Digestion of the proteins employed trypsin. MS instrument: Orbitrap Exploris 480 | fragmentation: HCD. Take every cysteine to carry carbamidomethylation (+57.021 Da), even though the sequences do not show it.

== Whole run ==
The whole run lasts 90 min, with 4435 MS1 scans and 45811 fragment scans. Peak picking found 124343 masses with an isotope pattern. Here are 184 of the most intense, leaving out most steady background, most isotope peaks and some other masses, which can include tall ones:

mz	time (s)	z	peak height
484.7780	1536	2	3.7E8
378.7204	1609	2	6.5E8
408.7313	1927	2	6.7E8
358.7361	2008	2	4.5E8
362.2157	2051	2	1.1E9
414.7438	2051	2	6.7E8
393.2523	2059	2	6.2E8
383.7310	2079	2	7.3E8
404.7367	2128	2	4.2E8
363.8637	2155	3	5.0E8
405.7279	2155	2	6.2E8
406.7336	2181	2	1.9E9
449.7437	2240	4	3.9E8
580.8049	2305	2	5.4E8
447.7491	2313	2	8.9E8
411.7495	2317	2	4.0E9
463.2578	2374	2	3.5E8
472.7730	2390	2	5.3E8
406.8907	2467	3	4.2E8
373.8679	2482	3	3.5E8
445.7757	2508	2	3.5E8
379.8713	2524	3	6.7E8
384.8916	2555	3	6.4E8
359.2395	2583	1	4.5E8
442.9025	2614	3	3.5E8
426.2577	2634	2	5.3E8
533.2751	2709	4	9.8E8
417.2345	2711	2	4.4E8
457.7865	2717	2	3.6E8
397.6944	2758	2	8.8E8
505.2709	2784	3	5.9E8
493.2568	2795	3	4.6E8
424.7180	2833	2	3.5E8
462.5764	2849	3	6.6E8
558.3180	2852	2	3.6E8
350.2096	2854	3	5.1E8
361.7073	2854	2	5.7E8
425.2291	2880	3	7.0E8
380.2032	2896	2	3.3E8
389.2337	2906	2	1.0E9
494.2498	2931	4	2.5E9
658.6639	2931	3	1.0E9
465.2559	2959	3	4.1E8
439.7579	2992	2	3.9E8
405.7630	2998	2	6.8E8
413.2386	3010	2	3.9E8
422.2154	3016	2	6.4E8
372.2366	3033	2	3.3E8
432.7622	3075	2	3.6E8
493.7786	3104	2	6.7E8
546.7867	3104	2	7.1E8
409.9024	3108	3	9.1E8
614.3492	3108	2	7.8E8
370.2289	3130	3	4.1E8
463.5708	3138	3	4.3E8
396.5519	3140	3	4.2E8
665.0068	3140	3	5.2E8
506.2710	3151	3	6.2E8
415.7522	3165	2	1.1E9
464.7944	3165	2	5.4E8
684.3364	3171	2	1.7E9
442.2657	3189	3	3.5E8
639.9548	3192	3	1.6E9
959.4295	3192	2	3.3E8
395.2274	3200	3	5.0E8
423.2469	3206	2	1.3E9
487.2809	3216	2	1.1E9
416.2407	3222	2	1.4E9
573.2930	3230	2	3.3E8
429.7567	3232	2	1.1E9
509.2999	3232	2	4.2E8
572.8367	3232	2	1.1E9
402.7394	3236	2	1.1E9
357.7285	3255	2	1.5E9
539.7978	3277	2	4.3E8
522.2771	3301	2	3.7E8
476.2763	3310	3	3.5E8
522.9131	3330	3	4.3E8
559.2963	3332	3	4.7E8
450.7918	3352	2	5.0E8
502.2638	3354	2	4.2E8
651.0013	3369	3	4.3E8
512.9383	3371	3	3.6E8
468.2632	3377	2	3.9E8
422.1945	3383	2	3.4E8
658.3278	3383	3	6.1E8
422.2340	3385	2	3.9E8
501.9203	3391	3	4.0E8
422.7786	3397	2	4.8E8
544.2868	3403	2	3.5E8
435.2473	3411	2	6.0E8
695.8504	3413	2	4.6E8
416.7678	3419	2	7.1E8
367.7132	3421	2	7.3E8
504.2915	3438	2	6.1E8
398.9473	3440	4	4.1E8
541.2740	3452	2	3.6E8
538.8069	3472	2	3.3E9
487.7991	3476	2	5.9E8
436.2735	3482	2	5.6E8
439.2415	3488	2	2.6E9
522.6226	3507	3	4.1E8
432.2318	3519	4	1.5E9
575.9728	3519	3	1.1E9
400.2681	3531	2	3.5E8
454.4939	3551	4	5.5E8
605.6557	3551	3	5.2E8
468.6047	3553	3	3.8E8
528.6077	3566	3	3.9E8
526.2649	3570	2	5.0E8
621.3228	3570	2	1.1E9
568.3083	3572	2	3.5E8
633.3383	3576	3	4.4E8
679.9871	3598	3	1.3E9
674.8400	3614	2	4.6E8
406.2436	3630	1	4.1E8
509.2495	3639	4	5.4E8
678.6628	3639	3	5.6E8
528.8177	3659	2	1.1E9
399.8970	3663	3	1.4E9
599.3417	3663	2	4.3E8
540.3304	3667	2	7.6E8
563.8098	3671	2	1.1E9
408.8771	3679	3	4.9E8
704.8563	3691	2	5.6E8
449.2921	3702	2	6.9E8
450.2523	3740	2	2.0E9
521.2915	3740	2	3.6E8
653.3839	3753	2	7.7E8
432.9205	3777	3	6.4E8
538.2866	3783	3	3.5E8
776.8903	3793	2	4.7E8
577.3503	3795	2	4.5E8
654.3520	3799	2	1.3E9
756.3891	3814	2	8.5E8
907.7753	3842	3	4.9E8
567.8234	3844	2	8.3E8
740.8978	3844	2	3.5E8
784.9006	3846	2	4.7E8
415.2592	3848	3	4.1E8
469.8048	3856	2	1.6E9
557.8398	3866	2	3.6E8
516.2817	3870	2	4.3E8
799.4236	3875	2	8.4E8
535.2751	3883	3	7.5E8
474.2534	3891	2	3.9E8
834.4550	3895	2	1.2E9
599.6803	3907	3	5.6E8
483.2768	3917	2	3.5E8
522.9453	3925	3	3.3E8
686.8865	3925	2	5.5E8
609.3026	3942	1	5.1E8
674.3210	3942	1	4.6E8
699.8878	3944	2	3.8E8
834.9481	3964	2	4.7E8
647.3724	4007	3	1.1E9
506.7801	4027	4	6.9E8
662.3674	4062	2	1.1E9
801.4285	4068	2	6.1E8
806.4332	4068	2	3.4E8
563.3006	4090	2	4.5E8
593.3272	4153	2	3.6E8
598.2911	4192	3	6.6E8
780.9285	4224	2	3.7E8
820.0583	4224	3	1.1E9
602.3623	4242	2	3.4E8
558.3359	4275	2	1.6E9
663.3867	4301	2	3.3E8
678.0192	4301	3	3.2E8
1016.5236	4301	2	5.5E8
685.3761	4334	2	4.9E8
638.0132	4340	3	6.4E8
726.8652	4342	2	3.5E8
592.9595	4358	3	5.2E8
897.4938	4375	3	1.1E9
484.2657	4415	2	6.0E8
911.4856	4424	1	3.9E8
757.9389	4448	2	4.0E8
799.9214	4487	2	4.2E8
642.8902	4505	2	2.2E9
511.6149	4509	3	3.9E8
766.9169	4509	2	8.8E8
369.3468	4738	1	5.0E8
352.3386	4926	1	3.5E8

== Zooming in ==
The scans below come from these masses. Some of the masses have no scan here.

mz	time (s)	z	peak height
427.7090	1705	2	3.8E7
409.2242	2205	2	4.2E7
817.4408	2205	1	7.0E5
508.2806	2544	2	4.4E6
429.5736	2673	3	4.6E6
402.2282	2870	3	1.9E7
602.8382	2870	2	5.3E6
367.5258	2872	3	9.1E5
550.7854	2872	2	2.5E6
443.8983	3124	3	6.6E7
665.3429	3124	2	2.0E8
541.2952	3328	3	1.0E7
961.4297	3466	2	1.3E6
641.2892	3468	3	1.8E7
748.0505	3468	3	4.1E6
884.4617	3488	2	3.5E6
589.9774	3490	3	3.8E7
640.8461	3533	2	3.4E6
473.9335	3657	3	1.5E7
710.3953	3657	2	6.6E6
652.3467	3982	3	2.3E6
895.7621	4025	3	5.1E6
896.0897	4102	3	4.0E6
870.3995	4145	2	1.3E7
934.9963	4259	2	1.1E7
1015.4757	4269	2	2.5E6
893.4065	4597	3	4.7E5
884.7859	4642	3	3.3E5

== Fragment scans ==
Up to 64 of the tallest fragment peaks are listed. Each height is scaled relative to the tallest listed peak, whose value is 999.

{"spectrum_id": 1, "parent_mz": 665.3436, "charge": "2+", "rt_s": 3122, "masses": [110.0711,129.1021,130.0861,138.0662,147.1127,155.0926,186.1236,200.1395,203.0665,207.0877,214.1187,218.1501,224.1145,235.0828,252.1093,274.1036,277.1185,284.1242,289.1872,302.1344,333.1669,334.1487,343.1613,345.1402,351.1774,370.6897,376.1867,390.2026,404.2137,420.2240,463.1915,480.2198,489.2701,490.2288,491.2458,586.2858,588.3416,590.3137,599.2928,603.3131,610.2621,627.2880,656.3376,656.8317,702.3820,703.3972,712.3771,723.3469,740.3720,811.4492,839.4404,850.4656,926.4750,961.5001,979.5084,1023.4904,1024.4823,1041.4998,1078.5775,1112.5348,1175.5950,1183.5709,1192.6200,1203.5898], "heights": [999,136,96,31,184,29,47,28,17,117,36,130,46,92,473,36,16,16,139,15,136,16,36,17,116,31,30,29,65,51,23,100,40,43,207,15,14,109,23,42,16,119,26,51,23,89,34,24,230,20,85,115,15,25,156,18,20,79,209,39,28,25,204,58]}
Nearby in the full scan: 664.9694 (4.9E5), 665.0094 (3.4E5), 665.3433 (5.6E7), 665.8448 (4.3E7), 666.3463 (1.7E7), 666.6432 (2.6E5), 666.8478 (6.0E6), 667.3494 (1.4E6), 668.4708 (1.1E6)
Likeliest peptide: HNVEFLVSDAAK - 0.99
Fragment annotation: imm. H (110.0711), y(1)-H2O (129.1021), y(1)-NH3 (130.0861), y(1) (147.1127), int. NV-CO (186.1236), y(2)-H2O (200.1395), int. SD (203.0665), int. NV (214.1187), y(2) (218.1501), a(2) (224.1145), b(2)-NH3 (235.0828), b(2) (252.1093), int. SDA (274.1036), int. EF (277.1185), int. VSD-H2O (284.1242), y(3) (289.1872), int. VSD (302.1344), b(3)-H2O (333.1669), b(3)-NH3 (334.1487), int. NVE (343.1613), int. SDAA (345.1402), b(3) (351.1774), b(6)++ (370.6897), int. VEF (376.1867), int. EFL (390.2026), y(4) (404.2137), b(7)++ (420.2240), b(4)-NH3 (463.1915), b(4) (480.2198), int. VEFL (489.2701), int. NVEF (490.2288), y(5) (491.2458), y(6) (590.3137), a(5) (599.2928), b(5)-NH3 (610.2621), b(5) (627.2880), precursor-H2O++ (656.3376), precursor-NH3++ (656.8317), y(7) (703.3972), a(6) (712.3771), b(6)-NH3 (723.3469), b(6) (740.3720), a(7) (811.4492), b(7) (839.4404), y(8) (850.4656), b(8) (926.4750), y(9)-H2O (961.5001), y(9) (979.5084), b(9)-H2O (1023.4904), b(9)-NH3 (1024.4823), b(9) (1041.4998), y(10) (1078.5775), b(10) (1112.5348), y(11)-NH3 (1175.5950), b(11) (1183.5709), y(11) (1192.6200)

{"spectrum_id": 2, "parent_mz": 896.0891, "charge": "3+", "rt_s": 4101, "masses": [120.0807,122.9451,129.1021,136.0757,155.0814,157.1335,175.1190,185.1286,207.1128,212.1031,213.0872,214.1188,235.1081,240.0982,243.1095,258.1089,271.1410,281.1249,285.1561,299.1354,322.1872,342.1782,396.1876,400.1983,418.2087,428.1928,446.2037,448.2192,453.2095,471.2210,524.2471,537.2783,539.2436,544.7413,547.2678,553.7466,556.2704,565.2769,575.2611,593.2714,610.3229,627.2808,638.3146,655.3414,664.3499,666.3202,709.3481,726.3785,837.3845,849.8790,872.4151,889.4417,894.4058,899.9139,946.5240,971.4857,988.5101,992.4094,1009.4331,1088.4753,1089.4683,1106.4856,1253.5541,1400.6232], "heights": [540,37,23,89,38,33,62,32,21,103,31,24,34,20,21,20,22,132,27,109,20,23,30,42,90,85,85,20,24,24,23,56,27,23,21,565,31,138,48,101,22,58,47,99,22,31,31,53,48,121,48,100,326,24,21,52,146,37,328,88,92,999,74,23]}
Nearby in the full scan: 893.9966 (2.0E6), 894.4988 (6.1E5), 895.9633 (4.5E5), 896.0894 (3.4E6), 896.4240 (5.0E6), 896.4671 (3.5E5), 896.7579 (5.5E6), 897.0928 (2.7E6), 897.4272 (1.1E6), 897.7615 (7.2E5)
Likeliest peptide: ALEQNVAYVPGGSFFPN(deam)GGNENTFR - 0.99
Fragment annotation: imm. F (120.0807), imm. Y (136.0757), int. PG (155.0814), a(2) (157.1335), y(1) (175.1190), b(2) (185.1286), int. AY-CO (207.1128), int. PGG (212.1031), int. PN(deam) (213.0872), int. NV (214.1188), int. AY (235.1081), int. EQ-H2O (240.0982), int. QN (243.1095), int. EQ (258.1089), int. NVA (285.1561), int. PGGS (299.1354), y(2) (322.1872), int. QNV (342.1782), int. PGGSF (446.2037), int. NVAY (448.2192), int. EQNV (471.2210), y(4) (537.2783), b(5)-NH3 (539.2436), y(10)-H2O++ (544.7413), y(10)++ (553.7466), b(5) (556.2704), int. PGGSFF (593.2714), y(11)++ (627.2808), b(6)-NH3 (638.3146), b(6) (655.3414), y(5) (666.3202), b(7)-NH3 (709.3481), b(7) (726.3785), y(7) (837.3845), y(16)++ (849.8790), b(8)-NH3 (872.4151), b(8) (889.4417), y(8) (894.4058), b(9)-NH3 (971.4857), b(9) (988.5101), y(9)-NH3 (992.4094), y(9) (1009.4331), y(10)-H2O (1088.4753), y(10)-NH3 (1089.4683), y(10) (1106.4856), y(11) (1253.5541), y(12) (1400.6232)

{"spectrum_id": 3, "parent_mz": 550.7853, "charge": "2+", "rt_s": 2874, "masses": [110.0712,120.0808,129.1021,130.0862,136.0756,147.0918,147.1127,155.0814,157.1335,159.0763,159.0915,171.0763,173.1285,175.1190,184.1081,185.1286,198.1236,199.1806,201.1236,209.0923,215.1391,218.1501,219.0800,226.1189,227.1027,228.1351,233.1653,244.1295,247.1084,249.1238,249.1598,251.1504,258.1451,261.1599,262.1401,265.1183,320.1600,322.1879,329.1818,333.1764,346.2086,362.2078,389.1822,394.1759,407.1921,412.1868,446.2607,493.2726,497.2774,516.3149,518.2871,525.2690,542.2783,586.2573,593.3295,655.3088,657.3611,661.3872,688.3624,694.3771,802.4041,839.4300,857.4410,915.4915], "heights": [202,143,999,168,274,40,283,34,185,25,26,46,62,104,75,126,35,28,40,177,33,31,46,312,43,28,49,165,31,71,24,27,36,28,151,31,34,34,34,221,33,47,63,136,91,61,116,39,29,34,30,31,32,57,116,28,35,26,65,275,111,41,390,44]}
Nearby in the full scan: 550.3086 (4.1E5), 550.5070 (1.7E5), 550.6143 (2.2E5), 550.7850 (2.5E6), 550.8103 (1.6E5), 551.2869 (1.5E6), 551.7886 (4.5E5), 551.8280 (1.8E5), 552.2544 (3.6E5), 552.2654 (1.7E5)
Likeliest peptide: DKYTFIADK - 0.99
Fragment annotation: imm. F (120.0808), y(1)-H2O (129.1021), y(1)-NH3 (130.0862), imm. Y (136.0756), y(1) (147.1127), int. IA-CO (157.1335), int. IA (185.1286), b(2)-H2O (226.1189), b(2)-NH3 (227.1027), int. FI-CO (233.1653), b(2) (244.1295), int. YT-H2O (247.1084), int. TF (249.1238), int. FI (261.1599), y(2) (262.1401), int. YT (265.1183), y(3) (333.1764), int. TFI (362.2078), b(3)-H2O (389.1822), int. YTF-H2O (394.1759), b(3) (407.1921), int. YTF (412.1868), y(4) (446.2607), y(8)++ (493.2726), int. YTFI (525.2690), y(5) (593.3295), b(5) (655.3088), y(6) (694.3771), b(7) (839.4300), y(7) (857.4410)

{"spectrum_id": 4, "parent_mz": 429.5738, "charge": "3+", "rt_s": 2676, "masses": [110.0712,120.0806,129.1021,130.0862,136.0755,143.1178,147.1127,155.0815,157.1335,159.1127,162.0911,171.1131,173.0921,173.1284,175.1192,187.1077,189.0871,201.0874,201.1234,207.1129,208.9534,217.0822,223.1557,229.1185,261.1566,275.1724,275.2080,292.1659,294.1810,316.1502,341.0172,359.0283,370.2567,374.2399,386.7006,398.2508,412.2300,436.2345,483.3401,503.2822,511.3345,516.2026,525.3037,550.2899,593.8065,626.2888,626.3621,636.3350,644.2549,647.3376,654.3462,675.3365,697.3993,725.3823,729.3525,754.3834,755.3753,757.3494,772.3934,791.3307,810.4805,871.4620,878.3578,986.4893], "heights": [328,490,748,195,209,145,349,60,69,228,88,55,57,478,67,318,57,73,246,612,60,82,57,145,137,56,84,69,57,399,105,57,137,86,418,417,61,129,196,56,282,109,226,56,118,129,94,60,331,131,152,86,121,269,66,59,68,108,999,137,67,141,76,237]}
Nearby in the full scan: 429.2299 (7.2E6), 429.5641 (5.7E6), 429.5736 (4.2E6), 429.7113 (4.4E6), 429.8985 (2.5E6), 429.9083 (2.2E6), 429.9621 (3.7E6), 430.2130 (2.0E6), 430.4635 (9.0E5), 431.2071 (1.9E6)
Likeliest peptide: RLGALEGSEINK - 0.99
Fragment annotation: y(1)-H2O (129.1021), y(1)-NH3 (130.0862), y(1) (147.1127), y(2) (261.1566), a(4) (370.2567), y(3) (374.2399), b(4) (398.2508), y(8)-H2O++ (436.2345), a(5) (483.3401), y(4) (503.2822), b(5) (511.3345), y(6) (647.3376), b(7) (697.3993)

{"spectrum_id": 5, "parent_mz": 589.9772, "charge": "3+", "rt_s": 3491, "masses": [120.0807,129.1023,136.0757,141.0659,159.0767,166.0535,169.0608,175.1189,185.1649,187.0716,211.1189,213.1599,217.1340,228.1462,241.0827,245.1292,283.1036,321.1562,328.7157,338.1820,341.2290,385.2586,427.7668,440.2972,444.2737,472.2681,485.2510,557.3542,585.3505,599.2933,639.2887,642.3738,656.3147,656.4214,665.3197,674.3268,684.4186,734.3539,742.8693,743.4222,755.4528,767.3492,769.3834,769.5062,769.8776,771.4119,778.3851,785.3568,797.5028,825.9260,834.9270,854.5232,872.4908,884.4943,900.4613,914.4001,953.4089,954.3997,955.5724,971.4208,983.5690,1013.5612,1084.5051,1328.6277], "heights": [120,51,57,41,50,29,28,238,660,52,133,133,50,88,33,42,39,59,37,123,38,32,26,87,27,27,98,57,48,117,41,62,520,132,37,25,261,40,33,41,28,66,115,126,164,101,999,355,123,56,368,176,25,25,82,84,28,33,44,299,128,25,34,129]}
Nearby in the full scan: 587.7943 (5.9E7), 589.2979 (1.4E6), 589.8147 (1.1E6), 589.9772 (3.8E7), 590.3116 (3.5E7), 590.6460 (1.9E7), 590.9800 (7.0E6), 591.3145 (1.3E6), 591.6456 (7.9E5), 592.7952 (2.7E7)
Likeliest peptide: VIARPFLGEEGNFYR - 0.99
Fragment annotation: imm. F (120.0807), imm. Y (136.0757), int. GE-CO (159.0767), int. GE-H2O (169.0608), y(1) (175.1189), a(2) (185.1649), int. GE (187.0716), b(2) (213.1599), int. PF-CO (217.1340), int. AR (228.1462), int. PF (245.1292), y(2)-NH3 (321.1562), y(2) (338.1820), int. IAR (341.2290), b(8)++ (427.7668), b(4) (440.2972), int. ARPF (472.2681), y(3) (485.2510), y(4) (599.2933), y(5)-NH3 (639.2887), y(5) (656.3147), a(6) (656.4214), b(6) (684.4186), y(12)-NH3++ (734.3539), y(12)++ (742.8693), y(6)-H2O (767.3492), y(13)-H2O++ (769.3834), a(7) (769.5062), y(13)-NH3++ (769.8776), y(13)++ (778.3851), y(6) (785.3568), b(7) (797.5028), y(14)-H2O++ (825.9260), y(14)++ (834.9270), b(8) (854.5232), y(7) (914.4001), y(8)-H2O (953.4089), y(8)-NH3 (954.3997), a(9) (955.5724), y(8) (971.4208), b(9) (983.5690), y(9) (1084.5051), y(11) (1328.6277)

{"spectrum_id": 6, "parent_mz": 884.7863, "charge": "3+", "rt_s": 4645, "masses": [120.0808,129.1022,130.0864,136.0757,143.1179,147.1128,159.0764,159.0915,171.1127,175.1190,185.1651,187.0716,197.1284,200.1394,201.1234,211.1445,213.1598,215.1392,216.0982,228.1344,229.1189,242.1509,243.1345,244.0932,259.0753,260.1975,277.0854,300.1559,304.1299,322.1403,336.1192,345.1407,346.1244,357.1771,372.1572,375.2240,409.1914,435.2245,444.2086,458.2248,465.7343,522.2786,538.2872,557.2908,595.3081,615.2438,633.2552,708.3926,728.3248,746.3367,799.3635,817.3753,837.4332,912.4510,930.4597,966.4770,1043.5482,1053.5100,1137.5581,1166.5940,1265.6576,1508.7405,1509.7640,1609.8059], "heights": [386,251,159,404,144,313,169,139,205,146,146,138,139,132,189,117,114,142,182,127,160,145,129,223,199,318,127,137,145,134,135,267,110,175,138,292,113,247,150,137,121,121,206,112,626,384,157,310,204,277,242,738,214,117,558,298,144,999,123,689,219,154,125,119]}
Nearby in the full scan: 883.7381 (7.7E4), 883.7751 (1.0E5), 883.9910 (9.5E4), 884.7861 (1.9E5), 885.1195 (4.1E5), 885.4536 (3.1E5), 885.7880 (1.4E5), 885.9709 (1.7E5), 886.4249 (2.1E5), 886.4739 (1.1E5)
Likeliest peptide: EM(ox)LQDIAILTGGEVISEELGYDLK - 0.99
Fragment annotation: y(1)-H2O (129.1022), y(1)-NH3 (130.0864), imm. Y (136.0757), int. LG-CO (143.1179), y(1) (147.1128), int. TG (159.0764), int. LG (171.1127), int. VI-CO (185.1651), int. GE (187.0716), int. LT-H2O (197.1284), int. IS (201.1234), int. VI (213.1598), int. LT (215.1392), int. TGG (216.0982), int. DI (229.1189), int. LQ (242.1509), int. EL (243.1345), int. QD (244.0932), b(2)-H2O (259.0753), y(2) (260.1975), b(2) (277.0854), int. DIA (300.1559), int. GYD (336.1192), int. TGGE (345.1407), int. SEE (346.1244), int. LQD (357.1771), b(3)-H2O (372.1572), y(3) (375.2240), y(4) (538.2872), y(5) (595.3081), b(5)-H2O (615.2438), b(5) (633.2552), y(6) (708.3926), b(6)-H2O (728.3248), b(6) (746.3367), b(7)-H2O (799.3635), b(7) (817.3753), y(7) (837.4332), b(8)-H2O (912.4510), b(8) (930.4597), y(8) (966.4770), b(9) (1043.5482), y(9) (1053.5100), y(10) (1166.5940), y(11) (1265.6576), y(14) (1508.7405), y(15) (1609.8059)

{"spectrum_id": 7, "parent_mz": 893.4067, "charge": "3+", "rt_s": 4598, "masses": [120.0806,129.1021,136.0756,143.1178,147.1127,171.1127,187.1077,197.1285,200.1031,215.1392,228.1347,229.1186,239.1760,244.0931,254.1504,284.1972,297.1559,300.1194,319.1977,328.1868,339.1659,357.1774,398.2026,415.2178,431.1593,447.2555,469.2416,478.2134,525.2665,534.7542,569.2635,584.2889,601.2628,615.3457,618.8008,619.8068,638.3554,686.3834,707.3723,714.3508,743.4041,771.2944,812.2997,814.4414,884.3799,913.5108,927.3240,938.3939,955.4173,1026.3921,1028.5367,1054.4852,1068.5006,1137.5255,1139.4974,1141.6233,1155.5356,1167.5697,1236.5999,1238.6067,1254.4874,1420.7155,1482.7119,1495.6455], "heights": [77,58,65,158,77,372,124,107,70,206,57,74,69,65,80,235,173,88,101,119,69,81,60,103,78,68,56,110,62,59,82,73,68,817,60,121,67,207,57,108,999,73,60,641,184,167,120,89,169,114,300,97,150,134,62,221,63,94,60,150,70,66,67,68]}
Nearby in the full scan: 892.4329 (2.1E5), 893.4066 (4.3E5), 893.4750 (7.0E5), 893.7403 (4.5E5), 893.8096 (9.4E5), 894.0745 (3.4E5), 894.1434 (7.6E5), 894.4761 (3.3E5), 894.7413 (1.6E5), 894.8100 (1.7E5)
Likeliest peptide: EINGDQDIAQVLQDIVDAM(ox)EHGHD - 0.90
Fragment annotation: a(2) (215.1392), b(3)-H2O (339.1659), b(3) (357.1774), y(7) (812.2997), y(8) (927.3240), y(9) (1026.3921), y(11) (1254.4874), y(13) (1495.6455)

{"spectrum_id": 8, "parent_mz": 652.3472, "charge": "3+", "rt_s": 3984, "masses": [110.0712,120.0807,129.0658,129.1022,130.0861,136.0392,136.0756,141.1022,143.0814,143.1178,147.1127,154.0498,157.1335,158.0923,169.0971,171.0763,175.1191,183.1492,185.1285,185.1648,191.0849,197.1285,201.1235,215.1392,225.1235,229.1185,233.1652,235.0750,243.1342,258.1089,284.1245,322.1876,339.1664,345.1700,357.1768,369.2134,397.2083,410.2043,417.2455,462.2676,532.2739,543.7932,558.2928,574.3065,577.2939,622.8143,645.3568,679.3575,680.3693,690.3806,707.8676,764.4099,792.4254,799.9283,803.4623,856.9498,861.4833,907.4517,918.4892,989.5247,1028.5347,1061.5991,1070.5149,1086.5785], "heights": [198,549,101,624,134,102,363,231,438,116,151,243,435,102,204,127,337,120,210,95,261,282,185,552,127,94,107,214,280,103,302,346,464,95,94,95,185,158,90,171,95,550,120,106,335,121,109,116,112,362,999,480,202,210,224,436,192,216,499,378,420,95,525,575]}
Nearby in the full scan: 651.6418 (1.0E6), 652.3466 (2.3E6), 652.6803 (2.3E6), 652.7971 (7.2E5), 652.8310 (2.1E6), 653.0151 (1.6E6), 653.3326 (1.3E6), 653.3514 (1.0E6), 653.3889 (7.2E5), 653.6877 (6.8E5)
Likeliest peptide: ELNALGLEVVLDDRNER - 0.99
Fragment annotation: y(1)-NH3 (158.0923), y(1) (175.1191), a(2) (215.1392), b(2)-H2O (225.1235), b(2) (243.1342), b(3)-H2O (339.1664), y(5)++ (345.1700), b(3) (357.1768), b(4)-H2O (410.2043), y(9)++ (558.2928), y(4) (574.3065), y(10)++ (622.8143), y(11)++ (679.3575), y(12)++ (707.8676), y(13)++ (764.4099), y(14)++ (799.9283), y(15)++ (856.9498)

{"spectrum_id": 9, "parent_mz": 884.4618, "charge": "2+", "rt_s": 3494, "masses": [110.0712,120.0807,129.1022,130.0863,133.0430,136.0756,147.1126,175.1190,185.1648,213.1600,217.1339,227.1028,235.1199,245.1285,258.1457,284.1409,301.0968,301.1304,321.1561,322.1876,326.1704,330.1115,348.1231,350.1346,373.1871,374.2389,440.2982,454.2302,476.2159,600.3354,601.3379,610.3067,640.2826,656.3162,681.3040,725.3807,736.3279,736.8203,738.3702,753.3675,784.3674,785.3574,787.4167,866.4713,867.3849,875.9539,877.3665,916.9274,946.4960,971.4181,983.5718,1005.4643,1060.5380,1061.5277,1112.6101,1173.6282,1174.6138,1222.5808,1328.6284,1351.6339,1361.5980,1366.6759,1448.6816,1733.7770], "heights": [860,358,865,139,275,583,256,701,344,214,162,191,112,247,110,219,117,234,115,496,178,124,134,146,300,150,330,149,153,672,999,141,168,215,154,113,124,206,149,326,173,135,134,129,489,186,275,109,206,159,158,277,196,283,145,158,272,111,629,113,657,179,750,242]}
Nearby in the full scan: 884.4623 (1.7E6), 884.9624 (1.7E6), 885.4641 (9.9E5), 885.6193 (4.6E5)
Same neutral mass as scan 5, in a different charge state and at about the same time. The peaks in common include scan 5's b(2), b(4), b(9), y(1), y(5), y(6), y(8) and y(11).
Likeliest peptide: VIARPFLGEEGNFYR - 0.90
Fragment annotation: imm. F (120.0807), imm. Y (136.0756), y(1) (175.1190), a(2) (185.1648), b(2) (213.1600), y(2)-NH3 (321.1561), b(4) (440.2982), y(5) (656.3162), y(6) (785.3574), precursor-NH3++ (875.9539), y(8) (971.4181), b(9) (983.5718), b(10) (1112.6101), y(11) (1328.6284)

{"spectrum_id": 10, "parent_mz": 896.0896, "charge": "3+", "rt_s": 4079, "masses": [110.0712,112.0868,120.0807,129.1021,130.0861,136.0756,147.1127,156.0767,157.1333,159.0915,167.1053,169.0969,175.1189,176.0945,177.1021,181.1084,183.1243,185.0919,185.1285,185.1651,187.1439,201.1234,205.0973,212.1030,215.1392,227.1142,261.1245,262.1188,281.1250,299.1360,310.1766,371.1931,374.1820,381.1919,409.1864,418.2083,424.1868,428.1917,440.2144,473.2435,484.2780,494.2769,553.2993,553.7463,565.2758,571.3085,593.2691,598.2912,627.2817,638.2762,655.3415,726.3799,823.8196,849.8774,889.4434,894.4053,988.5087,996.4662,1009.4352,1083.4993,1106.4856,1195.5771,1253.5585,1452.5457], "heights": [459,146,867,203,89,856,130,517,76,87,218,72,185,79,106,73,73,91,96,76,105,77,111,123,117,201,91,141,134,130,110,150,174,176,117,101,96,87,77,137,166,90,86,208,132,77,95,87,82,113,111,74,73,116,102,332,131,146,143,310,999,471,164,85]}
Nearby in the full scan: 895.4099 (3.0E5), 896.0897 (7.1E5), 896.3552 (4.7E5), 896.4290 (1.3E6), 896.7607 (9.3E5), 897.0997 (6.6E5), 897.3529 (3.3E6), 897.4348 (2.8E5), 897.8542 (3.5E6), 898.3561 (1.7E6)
The same precursor as scan 2 and at about the same time. Recurring here: scan 2's y(1), y(8), y(9), y(10), y(10)++, y(11), y(11)++ and y(16)++.
Likeliest peptide: ALEQNVAYVPGGSFFPN(deam)GGNENTFR - 0.90
Fragment annotation: imm. R-NH3 (112.0868), imm. F (120.0807), imm. Y (136.0756), a(2) (157.1333), y(1) (175.1189), b(2) (185.1285), int. PGG (212.1030), int. PGGS (299.1360), int. LEQ (371.1931), y(10)++ (553.7463), int. PGGSFF (593.2691), y(11)++ (627.2817), b(6) (655.3415), b(7) (726.3799), y(16)++ (849.8774), b(8) (889.4434), y(8) (894.4053), b(9) (988.5087), y(9) (1009.4352), y(10) (1106.4856), y(11) (1253.5585)

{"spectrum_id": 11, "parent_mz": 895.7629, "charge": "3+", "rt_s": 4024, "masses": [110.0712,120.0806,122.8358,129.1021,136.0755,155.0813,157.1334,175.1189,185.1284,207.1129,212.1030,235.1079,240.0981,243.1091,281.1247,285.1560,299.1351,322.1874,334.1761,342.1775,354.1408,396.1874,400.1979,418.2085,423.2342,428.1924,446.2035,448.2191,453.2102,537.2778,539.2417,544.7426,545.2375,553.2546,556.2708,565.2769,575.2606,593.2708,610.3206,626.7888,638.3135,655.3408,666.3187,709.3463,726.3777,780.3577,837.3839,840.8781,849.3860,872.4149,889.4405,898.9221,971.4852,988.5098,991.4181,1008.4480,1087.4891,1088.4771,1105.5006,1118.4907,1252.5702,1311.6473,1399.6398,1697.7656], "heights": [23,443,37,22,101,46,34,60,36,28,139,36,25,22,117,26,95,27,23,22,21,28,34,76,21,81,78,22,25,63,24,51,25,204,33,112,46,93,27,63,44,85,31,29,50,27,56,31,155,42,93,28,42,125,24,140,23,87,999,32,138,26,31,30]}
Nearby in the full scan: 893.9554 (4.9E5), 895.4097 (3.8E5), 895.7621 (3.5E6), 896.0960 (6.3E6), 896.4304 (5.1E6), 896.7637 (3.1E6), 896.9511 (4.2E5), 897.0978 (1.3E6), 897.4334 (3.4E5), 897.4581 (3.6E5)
Against scan 2, this peptide measures about 0.98 Da lighter. The peaks in common include that scan's b(7), b(8), b(9), y(1), y(2), y(4), y(5) and y(7). Moved by the same mass, divided by the ion's charge: scan 2's y(9) to 1008.4480, y(10) to 1105.5006, y(10)++ to 553.2546, y(11) to 1252.5702, y(11)++ to 626.7888.
Likeliest peptide: ALEQNVAYVPGGSFFPNGGNENTFR - 0.99
Fragment annotation: imm. F (120.0806), imm. Y (136.0755), int. PG (155.0813), a(2) (157.1334), y(1) (175.1189), b(2) (185.1284), int. AY-CO (207.1129), int. PN (212.1030), int. AY (235.1079), int. QN (243.1091), int. NVA (285.1560), int. PGGS (299.1351), y(2) (322.1874), int. VAY (334.1761), int. QNV (342.1775), y(3) (423.2342), int. PGGSF (446.2035), int. NVAY (448.2191), y(4) (537.2778), b(5)-NH3 (539.2417), y(10)-NH3++ (544.7426), y(10)++ (553.2546), b(5) (556.2708), int. PGGSFF (593.2708), y(11)++ (626.7888), b(6)-NH3 (638.3135), b(6) (655.3408), y(5) (666.3187), b(7)-NH3 (709.3463), b(7) (726.3777), y(6) (780.3577), y(7) (837.3839), y(16)-NH3++ (840.8781), y(16)++ (849.3860), b(8)-NH3 (872.4149), b(8) (889.4405), y(17)++ (898.9221), b(9)-NH3 (971.4852), b(9) (988.5098), y(9)-NH3 (991.4181), y(9) (1008.4480), y(10)-H2O (1087.4891), y(10)-NH3 (1088.4771), y(10) (1105.5006), y(11) (1252.5702), y(12) (1399.6398), y(16) (1697.7656)

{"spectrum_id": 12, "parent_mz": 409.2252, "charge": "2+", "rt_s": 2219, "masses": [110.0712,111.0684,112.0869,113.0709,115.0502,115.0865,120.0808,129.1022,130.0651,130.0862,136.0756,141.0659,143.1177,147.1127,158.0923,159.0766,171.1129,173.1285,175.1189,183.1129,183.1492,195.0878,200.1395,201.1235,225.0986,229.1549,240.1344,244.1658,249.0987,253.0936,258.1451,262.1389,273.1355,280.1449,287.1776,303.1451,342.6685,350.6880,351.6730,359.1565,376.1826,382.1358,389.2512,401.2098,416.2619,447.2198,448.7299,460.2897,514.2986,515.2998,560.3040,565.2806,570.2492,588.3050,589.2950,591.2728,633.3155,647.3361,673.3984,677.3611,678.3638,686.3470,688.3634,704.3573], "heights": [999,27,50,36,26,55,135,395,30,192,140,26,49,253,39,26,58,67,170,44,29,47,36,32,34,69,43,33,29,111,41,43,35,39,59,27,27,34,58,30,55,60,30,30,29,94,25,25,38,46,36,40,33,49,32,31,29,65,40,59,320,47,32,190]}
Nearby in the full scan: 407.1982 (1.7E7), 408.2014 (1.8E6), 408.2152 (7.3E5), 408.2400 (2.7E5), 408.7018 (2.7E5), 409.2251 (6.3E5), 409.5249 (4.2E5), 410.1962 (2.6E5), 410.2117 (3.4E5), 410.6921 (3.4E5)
Likeliest peptide: LGSLANDK - 0.99
Fragment annotation: y(1)-H2O (129.1022), y(1)-NH3 (130.0862), a(2) (143.1177), y(1) (147.1127), b(2) (171.1129), b(3)-H2O (240.1344), b(3) (258.1451), y(2) (262.1389), y(3)-NH3 (359.1565), y(3) (376.1826), y(4) (447.2198), y(5) (560.3040), y(6) (647.3361), y(7)-H2O (686.3470), y(7) (704.3573)

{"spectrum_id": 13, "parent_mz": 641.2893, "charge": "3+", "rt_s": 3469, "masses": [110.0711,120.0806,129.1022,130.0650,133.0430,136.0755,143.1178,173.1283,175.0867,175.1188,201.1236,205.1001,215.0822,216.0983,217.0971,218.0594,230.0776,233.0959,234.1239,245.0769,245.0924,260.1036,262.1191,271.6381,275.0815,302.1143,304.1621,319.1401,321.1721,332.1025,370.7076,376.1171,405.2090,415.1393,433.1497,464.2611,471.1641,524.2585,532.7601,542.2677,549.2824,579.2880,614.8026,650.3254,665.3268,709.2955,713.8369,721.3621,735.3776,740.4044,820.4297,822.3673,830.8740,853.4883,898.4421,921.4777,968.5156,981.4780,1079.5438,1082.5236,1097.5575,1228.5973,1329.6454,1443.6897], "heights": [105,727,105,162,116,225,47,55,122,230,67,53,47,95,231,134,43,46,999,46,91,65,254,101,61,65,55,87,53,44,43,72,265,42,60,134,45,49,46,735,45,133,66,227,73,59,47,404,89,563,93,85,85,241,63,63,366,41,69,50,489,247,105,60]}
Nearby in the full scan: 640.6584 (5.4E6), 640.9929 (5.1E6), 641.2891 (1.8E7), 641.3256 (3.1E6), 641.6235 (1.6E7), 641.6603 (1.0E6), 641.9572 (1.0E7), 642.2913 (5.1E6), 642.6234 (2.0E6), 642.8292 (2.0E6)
Likeliest peptide: NFGCNTMEDIVVHTER - 0.99
Fragment annotation: imm. H (110.0711), imm. F (120.0806), imm. C(cam) (133.0430), y(1) (175.1188), int. TM-CO (205.1001), int. NT (216.0983), int. GC (218.0594), int. TM (233.0959), a(2) (234.1239), int. ED (245.0769), b(2)-NH3 (245.0924), b(2) (262.1191), y(4)++ (271.6381), int. CN (275.0815), b(3)-NH3 (302.1143), y(2) (304.1621), b(3) (319.1401), y(5)++ (321.1721), int. GCN (332.1025), y(6)++ (370.7076), int. MED (376.1171), y(3) (405.2090), int. GCNT (433.1497), y(4)-H2O (524.2585), y(4) (542.2677), y(9)++ (549.2824), y(10)++ (614.8026), y(11)++ (665.3268), y(12)-NH3++ (713.8369), y(6) (740.4044), y(14)-NH3++ (822.3673), y(14)++ (830.8740), y(7) (853.4883), y(8) (968.5156), y(9)-H2O (1079.5438), y(9) (1097.5575), y(10) (1228.5973), y(11) (1329.6454), y(12) (1443.6897)

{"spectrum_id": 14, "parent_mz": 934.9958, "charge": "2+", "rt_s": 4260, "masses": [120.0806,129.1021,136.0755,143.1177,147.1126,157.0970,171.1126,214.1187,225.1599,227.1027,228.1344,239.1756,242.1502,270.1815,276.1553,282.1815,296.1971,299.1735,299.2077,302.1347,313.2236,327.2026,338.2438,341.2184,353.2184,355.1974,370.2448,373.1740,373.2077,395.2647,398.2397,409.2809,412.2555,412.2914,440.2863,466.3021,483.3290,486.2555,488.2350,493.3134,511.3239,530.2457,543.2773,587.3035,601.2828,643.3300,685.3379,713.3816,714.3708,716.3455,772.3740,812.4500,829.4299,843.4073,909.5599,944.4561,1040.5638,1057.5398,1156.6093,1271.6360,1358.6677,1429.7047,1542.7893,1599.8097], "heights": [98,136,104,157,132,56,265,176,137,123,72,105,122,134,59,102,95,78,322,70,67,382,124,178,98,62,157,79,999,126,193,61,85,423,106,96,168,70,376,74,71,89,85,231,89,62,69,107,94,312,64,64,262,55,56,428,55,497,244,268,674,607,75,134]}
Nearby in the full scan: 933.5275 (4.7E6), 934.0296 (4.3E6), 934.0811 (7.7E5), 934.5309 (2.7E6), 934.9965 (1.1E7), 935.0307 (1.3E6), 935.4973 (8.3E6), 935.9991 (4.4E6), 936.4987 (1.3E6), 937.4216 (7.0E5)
Likeliest peptide: LGVGLASDVIDIEVDPEK - 0.99
Fragment annotation: y(1)-H2O (129.1021), a(2) (143.1177), y(1) (147.1126), int. GV (157.0970), b(2) (171.1126), int. GVG (214.1187), int. PE (227.1027), int. GLA (242.1502), b(3) (270.1815), y(2) (276.1553), a(4) (299.2077), int. SDV (302.1347), b(4) (327.2026), int. VGLA (341.2184), y(3)-H2O (355.1974), int. ASDV (373.1740), y(3) (373.2077), a(5) (412.2914), b(5) (440.2863), a(6) (483.3290), y(4) (488.2350), b(6)-H2O (493.3134), b(6) (511.3239), y(5) (587.3035), b(8) (713.3816), y(6) (716.3455), b(9) (812.4500), y(7) (829.4299), y(8) (944.4561), b(11) (1040.5638), y(9) (1057.5398), y(10) (1156.6093), y(11) (1271.6360), y(12) (1358.6677), y(13) (1429.7047), y(14) (1542.7893), y(15) (1599.8097)

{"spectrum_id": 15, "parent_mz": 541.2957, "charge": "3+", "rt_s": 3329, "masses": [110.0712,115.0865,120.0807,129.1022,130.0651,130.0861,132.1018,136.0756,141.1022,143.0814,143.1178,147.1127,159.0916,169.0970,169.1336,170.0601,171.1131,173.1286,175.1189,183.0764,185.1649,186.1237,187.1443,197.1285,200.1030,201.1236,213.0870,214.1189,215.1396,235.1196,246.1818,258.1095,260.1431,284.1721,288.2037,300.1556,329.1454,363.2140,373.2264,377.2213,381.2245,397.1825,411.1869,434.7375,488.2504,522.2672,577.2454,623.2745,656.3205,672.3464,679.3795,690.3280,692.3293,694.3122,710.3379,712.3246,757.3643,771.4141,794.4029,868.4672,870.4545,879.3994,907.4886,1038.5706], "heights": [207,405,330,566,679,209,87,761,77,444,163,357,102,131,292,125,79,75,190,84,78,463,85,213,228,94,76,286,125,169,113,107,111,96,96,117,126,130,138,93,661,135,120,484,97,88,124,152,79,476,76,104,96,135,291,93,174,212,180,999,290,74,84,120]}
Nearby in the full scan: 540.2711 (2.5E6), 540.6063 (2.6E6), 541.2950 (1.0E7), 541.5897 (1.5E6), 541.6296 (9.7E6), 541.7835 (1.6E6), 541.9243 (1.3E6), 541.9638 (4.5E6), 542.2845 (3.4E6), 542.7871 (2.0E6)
Likeliest peptide: AAAQELGLPVYQPHK - 0.99
Fragment annotation: imm. H (110.0712), a(2) (115.0865), y(1)-H2O (129.1022), y(1)-NH3 (130.0861), imm. Y (136.0756), b(2) (143.0814), int. LG-CO (143.1178), y(1) (147.1127), int. PV-CO (169.1336), int. LG (171.1131), a(3) (186.1237), int. PV (197.1285), int. AQ (200.1030), b(3) (214.1189), int. PH (235.1196), int. QE (258.1095), y(2) (284.1721), int. ELG (300.1556), int. AQE (329.1454), y(3)-H2O (363.2140), y(3) (381.2245), y(7)++ (434.7375), int. PVYQ (488.2504), y(5) (672.3464), y(6) (771.4141), y(7) (868.4672), y(9) (1038.5706)

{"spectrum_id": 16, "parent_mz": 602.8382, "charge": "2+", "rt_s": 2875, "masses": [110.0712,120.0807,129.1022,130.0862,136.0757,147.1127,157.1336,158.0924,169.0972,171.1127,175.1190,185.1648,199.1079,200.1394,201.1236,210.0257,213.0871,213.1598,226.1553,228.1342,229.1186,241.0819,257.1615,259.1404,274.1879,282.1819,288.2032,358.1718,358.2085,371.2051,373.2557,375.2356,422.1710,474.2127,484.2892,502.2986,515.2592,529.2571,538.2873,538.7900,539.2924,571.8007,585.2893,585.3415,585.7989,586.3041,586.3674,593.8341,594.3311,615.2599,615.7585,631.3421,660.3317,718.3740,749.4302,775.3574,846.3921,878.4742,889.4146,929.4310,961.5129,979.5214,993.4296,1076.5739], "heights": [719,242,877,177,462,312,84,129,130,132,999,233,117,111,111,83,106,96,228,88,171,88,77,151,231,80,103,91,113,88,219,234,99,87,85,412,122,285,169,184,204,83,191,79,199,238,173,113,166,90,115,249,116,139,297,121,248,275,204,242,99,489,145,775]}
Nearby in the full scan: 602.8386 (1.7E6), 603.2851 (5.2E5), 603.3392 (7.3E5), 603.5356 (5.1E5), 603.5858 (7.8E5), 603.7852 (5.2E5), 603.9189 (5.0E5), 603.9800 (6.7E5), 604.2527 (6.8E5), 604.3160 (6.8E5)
Likeliest peptide: KPTEYGIQLR - 0.99
Fragment annotation: imm. Y (136.0757), y(1)-NH3 (158.0924), y(1) (175.1190), b(2) (226.1553), y(2) (288.2032), y(9)++ (538.7900), y(9)++ isotope (539.2924), y(5) (586.3674), precursor-H2O++ (593.8341), precursor-NH3++ (594.3311), y(6) (749.4302), y(7) (878.4742), y(8)-H2O (961.5129), y(8) (979.5214), y(9) (1076.5739)

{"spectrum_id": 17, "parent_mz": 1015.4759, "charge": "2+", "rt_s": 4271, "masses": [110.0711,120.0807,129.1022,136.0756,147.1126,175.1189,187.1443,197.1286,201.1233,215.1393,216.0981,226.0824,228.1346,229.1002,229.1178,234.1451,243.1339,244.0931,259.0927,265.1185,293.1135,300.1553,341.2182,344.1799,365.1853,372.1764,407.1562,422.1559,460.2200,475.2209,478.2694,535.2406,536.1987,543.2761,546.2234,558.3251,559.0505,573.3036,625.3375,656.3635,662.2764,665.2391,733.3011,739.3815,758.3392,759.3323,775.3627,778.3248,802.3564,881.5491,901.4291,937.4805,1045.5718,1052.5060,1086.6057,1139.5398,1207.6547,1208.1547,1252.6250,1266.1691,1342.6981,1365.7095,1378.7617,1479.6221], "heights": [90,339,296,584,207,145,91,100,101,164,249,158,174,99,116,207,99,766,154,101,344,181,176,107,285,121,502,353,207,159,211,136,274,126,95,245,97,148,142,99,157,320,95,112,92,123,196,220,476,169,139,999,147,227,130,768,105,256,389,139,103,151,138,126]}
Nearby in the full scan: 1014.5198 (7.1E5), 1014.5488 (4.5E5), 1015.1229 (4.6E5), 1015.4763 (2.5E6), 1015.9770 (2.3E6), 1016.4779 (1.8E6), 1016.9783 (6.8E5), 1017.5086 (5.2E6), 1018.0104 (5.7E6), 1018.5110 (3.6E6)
Likeliest peptide: NEYEELISDPTNFIMSK - 0.99
Fragment annotation: imm. F (120.0807), y(1)-H2O (129.1022), imm. Y (136.0756), y(1) (147.1126), int. IS (201.1233), int. EL-CO (215.1393), a(2) (216.0981), b(2)-H2O (226.0824), y(2) (234.1451), int. EL (243.1339), b(2) (244.0931), int. EE (259.0927), int. EY-CO (265.1185), int. EY (293.1135), y(3) (365.1853), int. EEL (372.1764), b(3) (407.1562), int. EYE (422.1559), int. PTNF (460.2200), y(4) (478.2694), int. YEEL (535.2406), b(4) (536.1987), int. PTNFI (573.3036), y(5) (625.3375), b(5) (665.2391), y(6) (739.3815), b(6) (778.3248), y(8) (937.4805), y(9) (1052.5060), y(10) (1139.5398), y(11) (1252.6250), y(12) (1365.7095)

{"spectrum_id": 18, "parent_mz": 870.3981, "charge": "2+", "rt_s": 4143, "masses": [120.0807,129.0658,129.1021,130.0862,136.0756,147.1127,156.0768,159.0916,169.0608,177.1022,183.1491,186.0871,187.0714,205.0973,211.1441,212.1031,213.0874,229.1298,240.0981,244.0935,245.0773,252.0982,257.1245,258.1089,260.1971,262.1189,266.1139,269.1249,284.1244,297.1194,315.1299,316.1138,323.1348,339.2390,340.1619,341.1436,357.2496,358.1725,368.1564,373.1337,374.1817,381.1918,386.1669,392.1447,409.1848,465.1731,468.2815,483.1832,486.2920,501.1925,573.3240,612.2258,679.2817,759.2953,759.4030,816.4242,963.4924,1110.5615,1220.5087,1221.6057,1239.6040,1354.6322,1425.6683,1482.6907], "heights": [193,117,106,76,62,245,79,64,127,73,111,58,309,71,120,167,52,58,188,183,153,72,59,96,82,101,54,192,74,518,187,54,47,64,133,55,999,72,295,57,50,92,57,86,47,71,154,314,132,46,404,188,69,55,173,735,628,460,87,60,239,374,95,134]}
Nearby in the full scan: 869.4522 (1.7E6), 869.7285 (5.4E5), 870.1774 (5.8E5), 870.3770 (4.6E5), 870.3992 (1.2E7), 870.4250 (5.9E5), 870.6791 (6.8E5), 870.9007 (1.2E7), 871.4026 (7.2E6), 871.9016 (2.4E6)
Likeliest peptide: EGAGADEFFGWSEPLK - 0.99
Fragment annotation: imm. F (120.0807), int. GA (129.0658), y(1)-H2O (129.1021), y(1)-NH3 (130.0862), y(1) (147.1127), imm. W (159.0916), b(2)-H2O (169.0608), int. FG-CO (177.1022), int. PL-CO (183.1491), int. GAG (186.0871), b(2) (187.0714), int. FG (205.0973), int. PL (211.1441), b(3)-H2O (240.0981), int. GAD (244.0935), int. DE (245.0773), int. GAGA (257.1245), b(3) (258.1089), y(2) (260.1971), b(4)-H2O (297.1194), b(4) (315.1299), int. ADE (316.1138), y(3)-H2O (339.2390), y(3) (357.2496), a(5) (358.1725), b(5)-H2O (368.1564), int. GADE (373.1337), b(5) (386.1669), int. DEF (392.1447), y(4)-H2O (468.2815), b(6)-H2O (483.1832), y(4) (486.2920), b(6) (501.1925), y(5) (573.3240), b(7)-H2O (612.2258), b(8)-H2O (759.2953), y(6) (759.4030), y(7) (816.4242), y(8) (963.4924), y(9) (1110.5615), y(10) (1239.6040), y(11) (1354.6322), y(12) (1425.6683), y(13) (1482.6907)

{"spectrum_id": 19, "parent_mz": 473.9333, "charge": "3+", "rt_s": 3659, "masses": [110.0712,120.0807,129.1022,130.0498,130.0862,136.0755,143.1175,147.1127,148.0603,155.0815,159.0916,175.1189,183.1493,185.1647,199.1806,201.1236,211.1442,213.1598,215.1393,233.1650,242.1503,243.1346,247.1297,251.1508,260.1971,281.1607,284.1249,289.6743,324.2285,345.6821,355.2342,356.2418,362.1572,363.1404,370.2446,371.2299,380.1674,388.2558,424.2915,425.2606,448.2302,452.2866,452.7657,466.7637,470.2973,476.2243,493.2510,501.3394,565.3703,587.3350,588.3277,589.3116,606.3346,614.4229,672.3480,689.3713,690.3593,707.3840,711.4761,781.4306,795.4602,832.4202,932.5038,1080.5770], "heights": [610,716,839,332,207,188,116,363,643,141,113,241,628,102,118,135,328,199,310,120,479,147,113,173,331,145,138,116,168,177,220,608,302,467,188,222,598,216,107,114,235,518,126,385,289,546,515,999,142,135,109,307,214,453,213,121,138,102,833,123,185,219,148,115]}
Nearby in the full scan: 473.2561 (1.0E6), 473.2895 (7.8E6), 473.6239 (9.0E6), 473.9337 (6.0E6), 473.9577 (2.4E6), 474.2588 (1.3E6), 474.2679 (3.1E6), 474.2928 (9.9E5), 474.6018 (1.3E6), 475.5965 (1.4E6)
Likeliest peptide: KLLDIPDHLQVE - 0.90
Fragment annotation: imm. H (110.0712), y(1)-H2O (130.0498), y(1) (148.0603), y(2) (247.1297), b(4)-H2O (452.2866), b(8)++ (466.7637), b(4) (470.2973), b(5)-H2O (565.3703), b(10)++ (587.3350), b(7) (795.4602)

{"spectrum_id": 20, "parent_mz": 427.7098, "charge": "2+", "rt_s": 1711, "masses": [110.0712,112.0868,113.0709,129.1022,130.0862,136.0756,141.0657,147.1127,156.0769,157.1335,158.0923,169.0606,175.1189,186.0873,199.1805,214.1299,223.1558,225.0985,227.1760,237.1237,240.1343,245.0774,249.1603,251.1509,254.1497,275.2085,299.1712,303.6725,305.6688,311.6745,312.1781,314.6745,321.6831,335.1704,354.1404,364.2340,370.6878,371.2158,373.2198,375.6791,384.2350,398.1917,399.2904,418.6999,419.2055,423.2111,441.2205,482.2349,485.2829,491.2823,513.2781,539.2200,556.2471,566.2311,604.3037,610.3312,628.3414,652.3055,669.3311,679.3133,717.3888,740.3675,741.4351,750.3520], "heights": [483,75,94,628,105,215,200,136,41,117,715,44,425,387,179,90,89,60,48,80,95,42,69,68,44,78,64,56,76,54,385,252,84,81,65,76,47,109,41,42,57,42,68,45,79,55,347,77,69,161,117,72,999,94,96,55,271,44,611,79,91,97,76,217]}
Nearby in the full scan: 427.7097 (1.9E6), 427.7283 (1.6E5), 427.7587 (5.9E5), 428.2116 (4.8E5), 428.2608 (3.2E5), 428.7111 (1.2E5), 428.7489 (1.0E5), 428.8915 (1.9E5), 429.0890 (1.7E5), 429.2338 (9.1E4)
Likeliest peptide: NAIDEHR - 0.99
Fragment annotation: imm. H (110.0712), imm. R-NH3 (112.0868), a(2) (158.0923), b(2)-NH3 (169.0606), y(1) (175.1189), b(2) (186.0873), int. DE (245.0774), b(3) (299.1712), y(2) (312.1781), y(5)++ (335.1704), y(6)++ (370.6878), precursor-H2O++ (418.6999), y(3)-H2O (423.2111), y(3) (441.2205), y(4)-NH3 (539.2200), y(4) (556.2471), y(5)-NH3 (652.3055), y(5) (669.3311), y(6) (740.3675)

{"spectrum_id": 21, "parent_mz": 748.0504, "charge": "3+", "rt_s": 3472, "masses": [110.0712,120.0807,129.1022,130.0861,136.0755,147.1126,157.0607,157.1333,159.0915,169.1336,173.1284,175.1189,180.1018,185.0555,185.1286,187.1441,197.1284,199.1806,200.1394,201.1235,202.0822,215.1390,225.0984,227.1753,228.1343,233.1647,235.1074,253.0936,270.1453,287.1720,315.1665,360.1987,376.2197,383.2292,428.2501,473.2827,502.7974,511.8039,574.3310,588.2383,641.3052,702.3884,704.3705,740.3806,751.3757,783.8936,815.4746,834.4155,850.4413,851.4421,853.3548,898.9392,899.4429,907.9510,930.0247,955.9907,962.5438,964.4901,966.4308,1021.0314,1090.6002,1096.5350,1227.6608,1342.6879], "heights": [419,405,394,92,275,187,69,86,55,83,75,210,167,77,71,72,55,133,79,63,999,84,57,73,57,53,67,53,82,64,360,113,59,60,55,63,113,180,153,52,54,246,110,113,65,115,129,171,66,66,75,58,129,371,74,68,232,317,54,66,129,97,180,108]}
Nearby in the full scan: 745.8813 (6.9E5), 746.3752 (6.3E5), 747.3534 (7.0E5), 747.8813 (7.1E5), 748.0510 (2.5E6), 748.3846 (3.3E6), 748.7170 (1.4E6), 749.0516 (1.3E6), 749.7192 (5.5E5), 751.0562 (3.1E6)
Likeliest peptide: SNIIFTSHDHQFIQTIANR - 0.99
Fragment annotation: imm. H (110.0712), imm. F (120.0807), int. IA-CO (157.1333), y(1) (175.1189), b(2)-NH3 (185.0555), int. IA (185.1286), int. TI-CO (187.1441), int. TI-H2O (197.1284), int. II-CO (199.1806), int. NI-CO (200.1394), b(2) (202.0822), int. TI (215.1390), int. SH (225.0984), int. II (227.1753), int. NI (228.1343), int. HD (253.0936), a(3) (287.1720), b(3) (315.1665), y(3) (360.1987), b(4) (428.2501), y(4) (473.2827), y(5) (574.3310), y(6) (702.3884), y(12)++ (740.3806), y(13)++ (783.8936), y(7) (815.4746), y(14)++ (834.4155), y(15)-H2O++ (898.9392), y(15)-NH3++ (899.4429), y(15)++ (907.9510), y(8) (962.5438), y(16)++ (964.4901), y(17)++ (1021.0314), y(9) (1090.6002), y(10) (1227.6608), y(11) (1342.6879)

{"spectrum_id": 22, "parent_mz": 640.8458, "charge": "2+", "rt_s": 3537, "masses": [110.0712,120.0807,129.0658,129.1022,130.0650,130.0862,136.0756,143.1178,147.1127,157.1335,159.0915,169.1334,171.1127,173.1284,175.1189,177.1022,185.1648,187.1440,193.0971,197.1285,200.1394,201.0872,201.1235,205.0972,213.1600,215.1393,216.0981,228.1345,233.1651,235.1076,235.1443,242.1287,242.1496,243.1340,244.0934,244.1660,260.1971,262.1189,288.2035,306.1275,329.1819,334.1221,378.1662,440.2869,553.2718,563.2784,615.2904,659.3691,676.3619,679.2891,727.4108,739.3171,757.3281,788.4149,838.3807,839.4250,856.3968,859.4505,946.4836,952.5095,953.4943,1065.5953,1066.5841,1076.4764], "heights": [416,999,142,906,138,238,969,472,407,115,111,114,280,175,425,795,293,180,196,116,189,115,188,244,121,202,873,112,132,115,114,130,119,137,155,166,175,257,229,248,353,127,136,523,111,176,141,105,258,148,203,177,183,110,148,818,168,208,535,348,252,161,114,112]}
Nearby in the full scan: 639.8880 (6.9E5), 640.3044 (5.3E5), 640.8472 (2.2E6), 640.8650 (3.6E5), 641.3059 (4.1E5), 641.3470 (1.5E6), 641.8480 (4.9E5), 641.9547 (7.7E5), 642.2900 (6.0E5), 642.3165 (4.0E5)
Likeliest peptide: TNLIYLTETGR - 0.99
Fragment annotation: imm. Y (136.0756), y(1) (175.1189), b(2) (216.0981), b(3) (329.1819), y(5) (563.2784), y(6) (676.3619), y(7) (839.4250), y(8) (952.5095), y(9) (1065.5953)

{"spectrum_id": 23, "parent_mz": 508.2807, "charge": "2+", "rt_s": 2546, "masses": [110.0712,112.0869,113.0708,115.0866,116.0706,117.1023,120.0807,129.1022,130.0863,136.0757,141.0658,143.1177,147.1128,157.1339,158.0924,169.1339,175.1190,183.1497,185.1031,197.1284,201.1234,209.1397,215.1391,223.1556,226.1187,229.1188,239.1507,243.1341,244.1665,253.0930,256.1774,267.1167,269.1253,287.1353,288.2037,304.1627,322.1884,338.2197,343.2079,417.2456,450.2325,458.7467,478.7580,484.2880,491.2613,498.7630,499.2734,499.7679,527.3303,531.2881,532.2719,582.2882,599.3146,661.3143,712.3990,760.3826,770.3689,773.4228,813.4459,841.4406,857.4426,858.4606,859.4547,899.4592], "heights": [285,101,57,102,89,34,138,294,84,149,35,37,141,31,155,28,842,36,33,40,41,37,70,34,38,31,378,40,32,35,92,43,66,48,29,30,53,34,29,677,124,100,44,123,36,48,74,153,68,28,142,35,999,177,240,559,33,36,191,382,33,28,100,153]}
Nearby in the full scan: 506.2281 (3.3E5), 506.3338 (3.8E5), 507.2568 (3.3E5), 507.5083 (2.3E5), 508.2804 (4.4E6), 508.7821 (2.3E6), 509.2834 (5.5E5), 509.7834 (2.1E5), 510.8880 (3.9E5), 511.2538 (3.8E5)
Likeliest peptide: VRVEDLER - 0.99
Fragment annotation: imm. R-NH3 (112.0869), y(1)-NH3 (158.0924), y(1) (175.1190), int. VE-CO (201.1234), int. LE-CO (215.1391), int. VE (229.1188), b(2)-NH3 (239.1507), int. LE (243.1341), b(2) (256.1774), y(2)-NH3 (287.1353), y(2) (304.1627), b(3)-NH3 (338.2197), y(3) (417.2456), y(7)-NH3++ (450.2325), y(7)++ (458.7467), b(4) (484.2880), precursor-H2O++ (499.2734), precursor-NH3++ (499.7679), y(4) (532.2719), b(5)-NH3 (582.2882), b(5) (599.3146), y(5) (661.3143), b(6) (712.3990), y(6) (760.3826), a(7) (813.4459), b(7) (841.4406), y(7)-NH3 (899.4592)

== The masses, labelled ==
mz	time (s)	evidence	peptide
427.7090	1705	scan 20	NAIDEHR
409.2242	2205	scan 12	LGSLANDK
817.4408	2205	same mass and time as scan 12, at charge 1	LGSLANDK
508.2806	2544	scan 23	VRVEDLER
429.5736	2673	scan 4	RLGALEGSEINK
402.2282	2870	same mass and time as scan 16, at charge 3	KPTEYGIQLR
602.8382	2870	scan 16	KPTEYGIQLR
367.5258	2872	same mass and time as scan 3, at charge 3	DKYTFIADK
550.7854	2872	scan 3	DKYTFIADK
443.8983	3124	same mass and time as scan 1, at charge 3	HNVEFLVSDAAK
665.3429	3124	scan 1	HNVEFLVSDAAK
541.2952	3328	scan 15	AAAQELGLPVYQPHK
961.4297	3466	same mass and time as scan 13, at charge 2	NFGCNTMEDIVVHTER
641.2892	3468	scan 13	NFGCNTMEDIVVHTER
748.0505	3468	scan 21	SNIIFTSHDHQFIQTIANR
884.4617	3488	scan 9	VIARPFLGEEGNFYR
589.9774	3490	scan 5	VIARPFLGEEGNFYR
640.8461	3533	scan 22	TNLIYLTETGR
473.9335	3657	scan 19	KLLDIPDHLQVE
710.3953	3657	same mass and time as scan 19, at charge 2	KLLDIPDHLQVE
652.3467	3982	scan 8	ELNALGLEVVLDDRNER
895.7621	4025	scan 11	ALEQNVAYVPGGSFFPNGGNENTFR
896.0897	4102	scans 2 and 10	ALEQNVAYVPGGSFFPN(deam)GGNENTFR
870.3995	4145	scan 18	EGAGADEFFGWSEPLK
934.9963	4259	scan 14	LGVGLASDVIDIEVDPEK
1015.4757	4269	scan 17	NEYEELISDPTNFIMSK
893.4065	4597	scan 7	EINGDQDIAQVLQDIVDAM(ox)EHGHD
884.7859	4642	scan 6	EM(ox)LQDIAILTGGEVISEELGYDLK